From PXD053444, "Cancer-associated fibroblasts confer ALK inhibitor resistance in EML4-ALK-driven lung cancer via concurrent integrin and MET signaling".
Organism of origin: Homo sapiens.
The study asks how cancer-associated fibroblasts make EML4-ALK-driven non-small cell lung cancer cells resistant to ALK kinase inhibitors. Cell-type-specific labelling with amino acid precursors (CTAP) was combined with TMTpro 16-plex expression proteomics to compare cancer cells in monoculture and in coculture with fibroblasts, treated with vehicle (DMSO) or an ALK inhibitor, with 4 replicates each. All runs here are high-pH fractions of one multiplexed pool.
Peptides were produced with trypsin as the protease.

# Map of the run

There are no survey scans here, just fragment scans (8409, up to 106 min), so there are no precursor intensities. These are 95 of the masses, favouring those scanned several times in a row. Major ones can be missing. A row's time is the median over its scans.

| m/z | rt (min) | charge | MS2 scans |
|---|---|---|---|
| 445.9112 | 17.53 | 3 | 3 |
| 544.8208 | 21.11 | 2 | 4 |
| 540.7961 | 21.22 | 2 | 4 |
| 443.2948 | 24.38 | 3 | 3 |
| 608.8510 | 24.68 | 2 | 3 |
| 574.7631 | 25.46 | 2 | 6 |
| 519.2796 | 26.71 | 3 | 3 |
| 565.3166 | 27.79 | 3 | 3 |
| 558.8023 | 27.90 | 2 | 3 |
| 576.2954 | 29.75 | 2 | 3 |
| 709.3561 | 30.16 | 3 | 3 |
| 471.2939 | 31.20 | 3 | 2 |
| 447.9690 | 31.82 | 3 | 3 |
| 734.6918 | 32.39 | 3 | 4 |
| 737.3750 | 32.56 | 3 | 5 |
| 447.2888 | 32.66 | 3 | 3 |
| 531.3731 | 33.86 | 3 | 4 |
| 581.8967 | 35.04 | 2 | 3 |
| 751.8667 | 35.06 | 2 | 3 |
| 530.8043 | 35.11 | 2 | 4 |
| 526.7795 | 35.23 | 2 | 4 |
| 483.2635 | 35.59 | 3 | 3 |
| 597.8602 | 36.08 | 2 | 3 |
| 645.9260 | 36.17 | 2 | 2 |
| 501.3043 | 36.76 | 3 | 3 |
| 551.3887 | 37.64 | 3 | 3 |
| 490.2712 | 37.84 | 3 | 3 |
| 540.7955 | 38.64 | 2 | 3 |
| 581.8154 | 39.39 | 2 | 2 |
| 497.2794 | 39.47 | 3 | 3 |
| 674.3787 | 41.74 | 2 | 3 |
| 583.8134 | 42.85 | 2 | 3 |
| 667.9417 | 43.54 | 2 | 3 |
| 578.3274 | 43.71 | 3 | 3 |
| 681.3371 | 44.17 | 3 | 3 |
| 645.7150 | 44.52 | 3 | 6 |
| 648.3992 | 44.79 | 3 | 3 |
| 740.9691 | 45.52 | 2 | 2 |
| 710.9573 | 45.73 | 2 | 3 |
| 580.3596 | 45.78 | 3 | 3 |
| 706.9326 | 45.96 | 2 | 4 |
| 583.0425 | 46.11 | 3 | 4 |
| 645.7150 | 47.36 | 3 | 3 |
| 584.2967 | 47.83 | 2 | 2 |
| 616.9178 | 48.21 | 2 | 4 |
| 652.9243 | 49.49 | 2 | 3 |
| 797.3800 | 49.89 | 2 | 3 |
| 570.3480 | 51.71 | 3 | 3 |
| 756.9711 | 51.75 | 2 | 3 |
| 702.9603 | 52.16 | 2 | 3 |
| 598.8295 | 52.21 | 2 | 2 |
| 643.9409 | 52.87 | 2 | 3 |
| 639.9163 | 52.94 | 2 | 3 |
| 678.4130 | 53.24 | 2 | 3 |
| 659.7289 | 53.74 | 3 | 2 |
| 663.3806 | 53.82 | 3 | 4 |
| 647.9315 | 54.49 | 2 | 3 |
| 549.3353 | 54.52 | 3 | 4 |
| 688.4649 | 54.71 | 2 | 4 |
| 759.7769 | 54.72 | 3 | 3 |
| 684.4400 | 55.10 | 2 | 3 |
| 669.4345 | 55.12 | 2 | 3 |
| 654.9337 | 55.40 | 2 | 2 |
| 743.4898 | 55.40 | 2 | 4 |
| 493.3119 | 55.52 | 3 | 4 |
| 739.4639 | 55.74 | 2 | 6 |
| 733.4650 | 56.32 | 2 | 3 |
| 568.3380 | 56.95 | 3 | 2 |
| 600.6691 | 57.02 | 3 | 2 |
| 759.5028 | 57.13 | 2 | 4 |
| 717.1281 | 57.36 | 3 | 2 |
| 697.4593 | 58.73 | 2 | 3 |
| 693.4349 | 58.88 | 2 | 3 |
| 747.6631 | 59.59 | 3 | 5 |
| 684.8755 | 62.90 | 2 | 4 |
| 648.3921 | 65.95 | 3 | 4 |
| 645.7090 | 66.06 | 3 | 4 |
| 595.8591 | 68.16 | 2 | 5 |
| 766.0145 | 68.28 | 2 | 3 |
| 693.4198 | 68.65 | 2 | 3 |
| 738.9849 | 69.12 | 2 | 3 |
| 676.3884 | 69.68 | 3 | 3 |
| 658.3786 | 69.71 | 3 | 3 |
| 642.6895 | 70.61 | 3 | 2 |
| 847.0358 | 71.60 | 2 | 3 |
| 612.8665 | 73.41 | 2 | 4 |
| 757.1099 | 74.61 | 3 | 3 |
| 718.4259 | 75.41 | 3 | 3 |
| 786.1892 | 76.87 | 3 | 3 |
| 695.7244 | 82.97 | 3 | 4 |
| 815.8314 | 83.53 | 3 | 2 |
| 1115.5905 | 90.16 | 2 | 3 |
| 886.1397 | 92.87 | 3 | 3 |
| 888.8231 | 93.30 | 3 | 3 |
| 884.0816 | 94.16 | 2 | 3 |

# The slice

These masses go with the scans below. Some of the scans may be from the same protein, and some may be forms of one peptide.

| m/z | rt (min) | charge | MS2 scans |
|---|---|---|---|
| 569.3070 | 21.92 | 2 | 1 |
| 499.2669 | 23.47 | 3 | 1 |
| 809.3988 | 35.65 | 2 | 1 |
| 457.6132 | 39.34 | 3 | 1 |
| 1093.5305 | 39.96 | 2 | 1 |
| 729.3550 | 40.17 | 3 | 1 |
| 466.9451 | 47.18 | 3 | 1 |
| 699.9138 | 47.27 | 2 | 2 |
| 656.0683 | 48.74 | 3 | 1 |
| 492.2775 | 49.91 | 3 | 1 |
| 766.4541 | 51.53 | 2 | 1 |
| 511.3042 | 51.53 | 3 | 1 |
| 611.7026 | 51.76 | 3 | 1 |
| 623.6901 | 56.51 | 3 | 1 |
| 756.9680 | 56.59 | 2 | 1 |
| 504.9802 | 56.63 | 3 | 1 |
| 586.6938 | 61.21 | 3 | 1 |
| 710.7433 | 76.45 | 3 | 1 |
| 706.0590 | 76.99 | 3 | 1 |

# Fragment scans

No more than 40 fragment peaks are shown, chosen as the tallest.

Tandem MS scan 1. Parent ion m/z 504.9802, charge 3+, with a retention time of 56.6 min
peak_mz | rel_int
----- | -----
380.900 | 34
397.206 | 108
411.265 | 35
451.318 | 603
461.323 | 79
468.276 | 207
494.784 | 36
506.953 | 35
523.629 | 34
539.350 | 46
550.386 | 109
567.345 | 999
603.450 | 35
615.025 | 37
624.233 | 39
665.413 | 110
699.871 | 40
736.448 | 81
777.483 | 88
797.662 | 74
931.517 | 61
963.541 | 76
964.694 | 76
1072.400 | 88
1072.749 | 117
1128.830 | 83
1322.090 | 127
Labelled peaks: b(2) (567.35) | y(1) (451.32) | b(1) (468.28) | y(3) (665.41) | y(2) (550.39) | int PLAD (397.21) | b(4) (777.48) | y(4) (736.45) | b(6) (963.54) | a(2) (539.35)
Proposed peptide: [TMTpro]-YVPLADVK[TMTpro]
Chance of being right: 0.99
Next best: none in contention

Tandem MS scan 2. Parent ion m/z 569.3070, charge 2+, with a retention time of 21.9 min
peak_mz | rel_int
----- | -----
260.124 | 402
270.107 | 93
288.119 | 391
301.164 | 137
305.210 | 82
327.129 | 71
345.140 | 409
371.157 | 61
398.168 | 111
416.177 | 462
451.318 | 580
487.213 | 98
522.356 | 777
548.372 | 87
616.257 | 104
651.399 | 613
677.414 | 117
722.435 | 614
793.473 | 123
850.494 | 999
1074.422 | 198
Labelled peaks: y(5) (850.49) | y(2) (522.36) | y(4) (722.44) | y(1) (451.32) | b(4) (416.18) | a(3) (260.12) | b(3) (288.12) | b(4)-H2O (398.17) | b(6) (616.26) | b(3)-H2O (270.11)
Proposed peptide: GTEQEAAK[TMTpro]
Chance of being right: 0.70
Next best: GTEQAEAK[TMTpro] (0.25)
The order of two neighbouring residues is in doubt.

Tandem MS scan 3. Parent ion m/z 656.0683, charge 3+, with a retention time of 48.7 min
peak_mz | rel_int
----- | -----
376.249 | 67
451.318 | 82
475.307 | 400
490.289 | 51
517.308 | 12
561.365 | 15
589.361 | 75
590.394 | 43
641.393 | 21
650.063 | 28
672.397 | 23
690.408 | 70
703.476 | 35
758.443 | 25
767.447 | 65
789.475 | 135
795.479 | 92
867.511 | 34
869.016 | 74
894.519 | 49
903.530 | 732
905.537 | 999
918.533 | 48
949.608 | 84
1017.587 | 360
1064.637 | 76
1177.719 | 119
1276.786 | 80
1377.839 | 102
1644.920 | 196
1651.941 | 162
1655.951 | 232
Labelled peaks: y(5)^2+ (475.31) | b(7) (1017.59) | b(5) (789.48) | y(7) (1177.72) | y(9) (1377.84) | y(5) (949.61) | y(1) (451.32) | y(8) (1276.79) | y(6) (1064.64) | b(3) (589.36) | b(4) (690.41) | b(1) (376.25) | b(2) (490.29) | y(2)-NH3 (590.39) | y(3)-NH3 (703.48) | prec-H2O^3+ (650.06) | b(11)^2+ (758.44) | b(4)-H2O (672.40) | a(3) (561.37)
Proposed peptide: [TMTpro]-ANVTVLDTQIRK[TMTpro]
Chance of being right: 0.99
Next best: none in contention

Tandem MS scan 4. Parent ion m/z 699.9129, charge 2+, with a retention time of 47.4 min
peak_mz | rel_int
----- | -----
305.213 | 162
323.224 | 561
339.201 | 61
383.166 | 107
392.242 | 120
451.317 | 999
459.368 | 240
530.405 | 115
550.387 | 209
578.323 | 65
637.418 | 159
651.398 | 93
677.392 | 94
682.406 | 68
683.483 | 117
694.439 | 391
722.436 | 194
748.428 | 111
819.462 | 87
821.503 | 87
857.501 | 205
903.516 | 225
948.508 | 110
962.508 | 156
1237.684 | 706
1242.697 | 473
Labelled peaks: y(1) (451.32) | y(4) (722.44) | tag ion (305.21) | b(1) (392.24) | b(4) (748.43) | b(6) (948.51) | b(3) (677.39) | y(3) (651.40) | b(5) (819.46) | y(5) (821.50) | b(2) (578.32)
Proposed peptide: [TMTpro]-SWVAAEK[TMTpro]
Chance of being right: 0.99
Next best: none in contention

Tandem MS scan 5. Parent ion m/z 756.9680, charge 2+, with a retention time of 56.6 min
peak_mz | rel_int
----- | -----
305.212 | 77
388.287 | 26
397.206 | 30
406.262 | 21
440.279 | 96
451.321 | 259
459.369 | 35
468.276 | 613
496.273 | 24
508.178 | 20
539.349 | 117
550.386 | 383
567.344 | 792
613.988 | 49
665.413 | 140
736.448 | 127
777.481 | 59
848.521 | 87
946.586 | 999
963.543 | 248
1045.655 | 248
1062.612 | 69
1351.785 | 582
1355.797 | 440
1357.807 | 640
Same neutral mass as scan 1, at another charge and at about the same time. The peaks in common include scan 1's b(1), b(2), b(4), b(6), y(1), y(2), y(3) and y(4).
Labelled peaks: y(6) (946.59) | b(2) (567.34) | b(1) (468.28) | y(2) (550.39) | y(1) (451.32) | y(7) (1045.66) | b(6) (963.54) | y(3) (665.41) | y(4) (736.45) | a(2) (539.35) | a(1) (440.28) | b(5) (848.52) | tag ion (305.21) | b(7) (1062.61) | b(4) (777.48) | int PLAD (397.21) | int PLADV (496.27)
Proposed peptide: [TMTpro]-YVPLADVK[TMTpro]
Chance of being right: 0.99
Next best: none in contention

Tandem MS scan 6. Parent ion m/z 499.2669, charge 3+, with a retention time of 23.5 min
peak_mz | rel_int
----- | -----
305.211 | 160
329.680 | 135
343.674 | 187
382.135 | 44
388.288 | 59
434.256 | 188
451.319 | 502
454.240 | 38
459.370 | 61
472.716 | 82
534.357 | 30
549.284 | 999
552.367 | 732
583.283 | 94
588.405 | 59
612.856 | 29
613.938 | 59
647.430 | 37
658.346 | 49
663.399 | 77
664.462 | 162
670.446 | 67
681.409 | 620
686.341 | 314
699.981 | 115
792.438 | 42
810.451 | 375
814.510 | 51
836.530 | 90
Labelled peaks: b(2) (549.28) | y(2) (552.37) | y(3) (681.41) | y(1) (451.32) | y(4) (810.45) | b(3) (686.34) | b(1) (434.26) | b(3)^2+ (343.67) | b(5)^2+ (472.72) | y(3)-H2O (663.40) | a(3) (658.35) | int DHE (382.14) | y(4)-H2O (792.44) | y(2)-H2O (534.36)
Proposed peptide: [TMTpro]-EDHEETK[TMTpro]
Chance of being right: 0.99
Next best: none in contention

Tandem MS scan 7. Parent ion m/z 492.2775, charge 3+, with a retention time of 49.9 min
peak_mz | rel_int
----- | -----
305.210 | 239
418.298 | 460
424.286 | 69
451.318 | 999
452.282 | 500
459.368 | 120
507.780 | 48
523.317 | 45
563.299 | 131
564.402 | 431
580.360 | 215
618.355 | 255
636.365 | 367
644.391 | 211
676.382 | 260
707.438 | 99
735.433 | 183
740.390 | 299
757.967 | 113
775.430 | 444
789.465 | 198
Labelled peaks: y(1) (451.32) | b(1) (452.28) | b(3) (636.37) | y(3) (740.39) | b(3)-H2O (618.36) | y(2) (580.36) | b(4) (735.43) | a(4) (707.44) | a(1) (424.29)
Proposed peptide: [TMTpro]-FPSVC[Carbamidomethyl]EK[TMTpro]
Chance of being right: 0.99
Next best: none in contention

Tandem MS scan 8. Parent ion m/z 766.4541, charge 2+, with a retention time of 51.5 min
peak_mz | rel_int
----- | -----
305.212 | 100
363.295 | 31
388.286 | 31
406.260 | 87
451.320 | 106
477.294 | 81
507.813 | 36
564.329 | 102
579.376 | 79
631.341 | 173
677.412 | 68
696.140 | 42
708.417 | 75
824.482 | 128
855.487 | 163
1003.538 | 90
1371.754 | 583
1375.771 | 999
Labelled peaks: y(4) (855.49) | b(5) (824.48) | y(1) (451.32) | b(3) (564.33) | tag ion (305.21) | b(1) (406.26) | b(2) (477.29) | y(2) (579.38) | y(3) (708.42) | b(4) (677.41)
Proposed peptide: [TMTpro]-TASLFEQK[TMTpro]
Chance of being right: 0.99
Next best: none in contention

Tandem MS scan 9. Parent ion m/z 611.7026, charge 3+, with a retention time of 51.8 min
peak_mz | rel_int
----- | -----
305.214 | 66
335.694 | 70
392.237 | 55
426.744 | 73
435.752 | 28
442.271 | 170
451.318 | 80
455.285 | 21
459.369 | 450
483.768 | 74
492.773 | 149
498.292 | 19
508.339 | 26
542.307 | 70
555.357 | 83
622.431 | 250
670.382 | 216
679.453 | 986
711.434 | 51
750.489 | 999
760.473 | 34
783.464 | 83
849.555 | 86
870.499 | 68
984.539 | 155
Labelled peaks: no ion series assigned
Proposed peptide: unidentified

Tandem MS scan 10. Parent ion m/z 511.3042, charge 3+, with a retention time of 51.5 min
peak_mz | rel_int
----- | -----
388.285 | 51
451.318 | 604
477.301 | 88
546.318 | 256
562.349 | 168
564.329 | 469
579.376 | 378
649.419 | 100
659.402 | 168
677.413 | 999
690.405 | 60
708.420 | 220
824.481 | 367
Same neutral mass as scan 8, at another charge and at about the same time. Recurring here: that scan's b(2), b(3), b(4), b(5), y(1), y(2) and y(3).
Labelled peaks: b(4) (677.41) | y(1) (451.32) | b(3) (564.33) | y(2) (579.38) | b(5) (824.48) | b(3)-H2O (546.32) | y(3) (708.42) | y(2)-NH3 (562.35) | b(4)-H2O (659.40) | a(4) (649.42) | b(2) (477.30) | y(3)-H2O (690.41)
Proposed peptide: [TMTpro]-TASLFEQK[TMTpro]
Chance of being right: 0.99
Next best: none in contention

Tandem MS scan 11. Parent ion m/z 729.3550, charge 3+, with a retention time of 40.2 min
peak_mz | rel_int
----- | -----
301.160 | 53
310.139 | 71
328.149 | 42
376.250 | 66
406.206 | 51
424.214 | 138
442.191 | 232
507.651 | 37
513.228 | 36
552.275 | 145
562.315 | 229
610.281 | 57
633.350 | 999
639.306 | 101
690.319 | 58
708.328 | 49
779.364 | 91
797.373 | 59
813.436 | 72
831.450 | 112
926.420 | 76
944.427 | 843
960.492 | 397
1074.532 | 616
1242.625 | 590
Labelled peaks: b(4) (633.35) | y(9) (944.43) | b(8) (1074.53) | b(10) (1242.63) | b(7) (960.49) | int PTEN (442.19) | b(3) (562.32) | int PPTQQ (552.28) | int PPTQ (424.21) | b(6) (831.45) | int PPTQQS (639.31) | y(9)-H2O (926.42) | b(6)-H2O (813.44) | int PTE-H2O (310.14) | b(1) (376.25) | int PTENPA (610.28) | int PTE (328.15)
Proposed peptide: [TMTpro]-AGEAPTENPAPPTQQSSAE
Chance of being right: 0.90
Next best: none in contention

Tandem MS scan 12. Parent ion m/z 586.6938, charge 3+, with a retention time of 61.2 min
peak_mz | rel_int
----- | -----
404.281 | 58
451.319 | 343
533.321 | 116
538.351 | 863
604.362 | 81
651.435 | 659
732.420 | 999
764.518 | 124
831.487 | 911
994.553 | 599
Labelled peaks: b(4) (732.42) | b(5) (831.49) | y(2) (538.35) | y(3) (651.44) | b(6) (994.55) | y(1) (451.32) | y(4) (764.52) | b(2) (533.32) | b(3) (604.36) | b(1) (404.28)
Proposed peptide: [TMTpro]-VEAQVYILSK[TMTpro]
Chance of being right: 0.99
Next best: none in contention

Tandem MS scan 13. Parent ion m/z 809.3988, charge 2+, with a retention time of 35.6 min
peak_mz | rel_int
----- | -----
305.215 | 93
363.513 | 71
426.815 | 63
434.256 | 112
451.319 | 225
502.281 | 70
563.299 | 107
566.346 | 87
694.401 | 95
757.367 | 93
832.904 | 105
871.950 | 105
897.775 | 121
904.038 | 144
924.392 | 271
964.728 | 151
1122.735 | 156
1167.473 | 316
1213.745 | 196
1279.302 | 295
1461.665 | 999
Labelled peaks: b(7) (1167.47) | b(5) (924.39) | y(1) (451.32) | b(1) (434.26) | b(2) (563.30) | y(3) (694.40) | tag ion (305.22) | y(2) (566.35)
Proposed peptide: [TMTpro]-EEMDDQDK[TMTpro]
Chance of being right: 0.99
Next best: none in contention

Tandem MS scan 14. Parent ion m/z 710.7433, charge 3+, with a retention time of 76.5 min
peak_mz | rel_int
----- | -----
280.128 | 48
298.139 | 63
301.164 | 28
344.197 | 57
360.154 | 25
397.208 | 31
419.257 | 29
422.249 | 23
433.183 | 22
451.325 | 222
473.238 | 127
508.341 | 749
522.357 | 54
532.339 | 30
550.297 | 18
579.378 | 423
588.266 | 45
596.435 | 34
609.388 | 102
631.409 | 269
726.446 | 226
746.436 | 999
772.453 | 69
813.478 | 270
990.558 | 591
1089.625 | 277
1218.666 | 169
Labelled peaks: b(4) (746.44) | y(2) (508.34) | b(6) (990.56) | y(3) (579.38) | b(7) (1089.63) | y(5) (813.48) | b(3) (631.41) | y(4) (726.45) | b(8) (1218.67) | int PFVE (473.24) | int PFV (344.20) | b(2) (532.34) | b(1) (419.26) | int DPF (360.15)
Proposed peptide: [TMTpro]-NLVDPFVEVSFAGK[TMTpro]
Chance of being right: 0.99
Next best: none in contention

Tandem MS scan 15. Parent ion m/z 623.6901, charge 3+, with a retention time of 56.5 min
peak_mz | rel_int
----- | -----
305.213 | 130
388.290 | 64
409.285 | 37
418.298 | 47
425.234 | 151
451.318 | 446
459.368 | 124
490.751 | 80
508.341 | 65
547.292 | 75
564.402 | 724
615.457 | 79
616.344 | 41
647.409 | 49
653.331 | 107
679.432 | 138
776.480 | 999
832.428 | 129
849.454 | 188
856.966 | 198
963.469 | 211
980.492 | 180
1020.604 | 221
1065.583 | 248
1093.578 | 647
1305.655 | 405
Labelled peaks: y(4) (776.48) | y(2) (564.40) | b(6) (1093.58) | y(1) (451.32) | b(8) (1305.66) | a(6) (1065.58) | y(6) (1020.60) | b(5)-NH3 (963.47) | b(4) (849.45) | b(5) (980.49) | b(4)^2+ (425.23) | y(3) (679.43) | tag ion (305.21) | b(4)-NH3 (832.43) | b(8)^2+ (653.33) | b(5)^2+ (490.75) | b(6)^2+ (547.29) | y(8)-NH3^2+ (616.34)
Proposed peptide: [TMTpro]-C[Carbamidomethyl]RLDMIPDLK[TMTpro]
Chance of being right: 0.99
Next best: none in contention

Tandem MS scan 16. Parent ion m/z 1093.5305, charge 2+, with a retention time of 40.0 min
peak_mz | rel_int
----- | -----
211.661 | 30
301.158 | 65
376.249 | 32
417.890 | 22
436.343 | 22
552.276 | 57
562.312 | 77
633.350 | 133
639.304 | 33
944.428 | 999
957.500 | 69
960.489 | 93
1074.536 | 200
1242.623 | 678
The same neutral mass as scan 11, in a different charge state and at about the same time. Recurring here: that scan's b(1), b(3), b(4), b(7), b(8), b(10) and y(9).
Labelled peaks: y(9) (944.43) | b(10) (1242.62) | b(8) (1074.54) | b(4) (633.35) | b(7) (960.49) | b(3) (562.31) | int PPTQQ (552.28) | int PPTQQS (639.30) | b(1) (376.25)
Proposed peptide: [TMTpro]-AGEAPTENPAPPTQQSSAE
Chance of being right: 0.90
Next best: none in contention

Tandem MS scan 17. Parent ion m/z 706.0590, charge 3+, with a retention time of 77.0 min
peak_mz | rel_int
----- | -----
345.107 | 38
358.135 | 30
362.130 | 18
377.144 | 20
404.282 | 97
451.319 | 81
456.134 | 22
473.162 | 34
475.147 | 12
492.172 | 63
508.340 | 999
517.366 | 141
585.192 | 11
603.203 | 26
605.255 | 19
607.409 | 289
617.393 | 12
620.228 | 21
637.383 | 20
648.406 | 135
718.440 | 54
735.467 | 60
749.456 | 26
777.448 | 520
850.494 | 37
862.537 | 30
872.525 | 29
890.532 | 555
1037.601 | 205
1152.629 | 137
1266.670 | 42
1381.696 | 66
Labelled peaks: y(2) (508.34) | b(5) (890.53) | b(4) (777.45) | y(3) (607.41) | b(6) (1037.60) | b(2) (517.37) | b(7) (1152.63) | b(3) (648.41) | b(1) (404.28) | y(1) (451.32) | b(9) (1381.70) | int FDND (492.17) | y(4) (735.47) | y(4)-NH3 (718.44) | b(8) (1266.67) | y(5) (850.49) | int DNDQ (473.16) | a(5) (862.54) | int NDQ (358.14) | b(5)-H2O (872.53) | a(4) (749.46) | int FDN (377.14)
Proposed peptide: [TMTpro]-VIMELFDNDQVGK[TMTpro]
Chance of being right: 0.99
Next best: none in contention

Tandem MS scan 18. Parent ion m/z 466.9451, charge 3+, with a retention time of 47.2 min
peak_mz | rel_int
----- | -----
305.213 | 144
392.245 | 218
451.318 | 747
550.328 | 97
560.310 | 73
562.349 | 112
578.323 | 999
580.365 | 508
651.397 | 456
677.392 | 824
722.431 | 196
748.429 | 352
The same neutral mass as scan 4, in a different charge state and at about the same time. Recurring here: scan 4's b(1), b(2), b(3), b(4), y(1), y(3) and y(4).
Labelled peaks: b(2) (578.32) | b(3) (677.39) | y(1) (451.32) | y(2) (580.37) | y(3) (651.40) | b(4) (748.43) | b(1) (392.25) | y(4) (722.43) | tag ion (305.21) | y(2)-H2O (562.35) | a(2) (550.33) | b(2)-H2O (560.31)
Proposed peptide: [TMTpro]-SWVAAEK[TMTpro]
Chance of being right: 0.99
Next best: none in contention

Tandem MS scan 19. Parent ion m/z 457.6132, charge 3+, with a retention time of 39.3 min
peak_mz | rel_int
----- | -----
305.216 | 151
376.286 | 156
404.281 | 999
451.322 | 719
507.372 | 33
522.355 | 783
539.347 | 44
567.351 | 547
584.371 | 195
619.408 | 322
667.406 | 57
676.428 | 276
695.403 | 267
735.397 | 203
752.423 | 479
Labelled peaks: b(1) (404.28) | y(2) (522.36) | y(1) (451.32) | b(4) (752.42) | y(3) (619.41) | y(4) (676.43) | b(3) (695.40) | b(4)-NH3 (735.40) | a(1) (376.29) | a(3) (667.41) | a(2) (539.35)
Proposed peptide: [TMTpro]-VYQGPAK[TMTpro]
Chance of being right: 0.99
Next best: none in contention

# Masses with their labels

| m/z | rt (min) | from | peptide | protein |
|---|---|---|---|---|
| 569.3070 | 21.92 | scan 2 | GTEQEAAK[TMTpro] (uncertain) | THRAP3, if the peptide is right |
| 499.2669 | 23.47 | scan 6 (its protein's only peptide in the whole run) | [TMTpro]-EDHEETK[TMTpro] | SLC20A1 (rests on one peptide) |
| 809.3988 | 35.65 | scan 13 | [TMTpro]-EEMDDQDK[TMTpro] | THRAP3 |
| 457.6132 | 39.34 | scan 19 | [TMTpro]-VYQGPAK[TMTpro] | HSD17B4 |
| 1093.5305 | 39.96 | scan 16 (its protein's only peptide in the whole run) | [TMTpro]-AGEAPTENPAPPTQQSSAE | YBX3 (rests on one peptide) |
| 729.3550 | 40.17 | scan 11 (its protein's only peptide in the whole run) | [TMTpro]-AGEAPTENPAPPTQQSSAE | YBX3 (rests on one peptide) |
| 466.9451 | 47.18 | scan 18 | [TMTpro]-SWVAAEK[TMTpro] | MYOF |
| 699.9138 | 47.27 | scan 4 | [TMTpro]-SWVAAEK[TMTpro] | MYOF |
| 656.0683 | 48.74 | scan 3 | [TMTpro]-ANVTVLDTQIRK[TMTpro] | MYOF |
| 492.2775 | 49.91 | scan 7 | [TMTpro]-FPSVC[Carbamidomethyl]EK[TMTpro] | MYOF |
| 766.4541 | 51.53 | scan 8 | [TMTpro]-TASLFEQK[TMTpro] | MYOF |
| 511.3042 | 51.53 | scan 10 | [TMTpro]-TASLFEQK[TMTpro] | MYOF |
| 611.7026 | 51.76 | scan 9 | unassigned | - |
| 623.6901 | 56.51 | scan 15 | [TMTpro]-C[Carbamidomethyl]RLDMIPDLK[TMTpro] | MYOF |
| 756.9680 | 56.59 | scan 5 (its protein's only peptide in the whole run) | [TMTpro]-YVPLADVK[TMTpro] | TMPO (rests on one peptide) |
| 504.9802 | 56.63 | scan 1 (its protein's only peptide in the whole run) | [TMTpro]-YVPLADVK[TMTpro] | TMPO (rests on one peptide) |
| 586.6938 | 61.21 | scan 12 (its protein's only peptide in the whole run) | [TMTpro]-VEAQVYILSK[TMTpro] | TUFM (rests on one peptide) |
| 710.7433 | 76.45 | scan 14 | [TMTpro]-NLVDPFVEVSFAGK[TMTpro] | MYOF (or a close relative) |
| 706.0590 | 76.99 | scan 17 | [TMTpro]-VIMELFDNDQVGK[TMTpro] | MYOF |

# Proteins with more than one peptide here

- Scans 3, 4, 7, 8, 10, 14, 15, 17 and 18: 7 peptides of Myoferlin (MYOF, Q9NZM1). These scans cover residues 393-406, 431-437, 713-724, 1007-1013, 1211-1223, 1919-1928 and 1937-1944 of its 2061 residues. 1 of the peptides could also come from a close relative.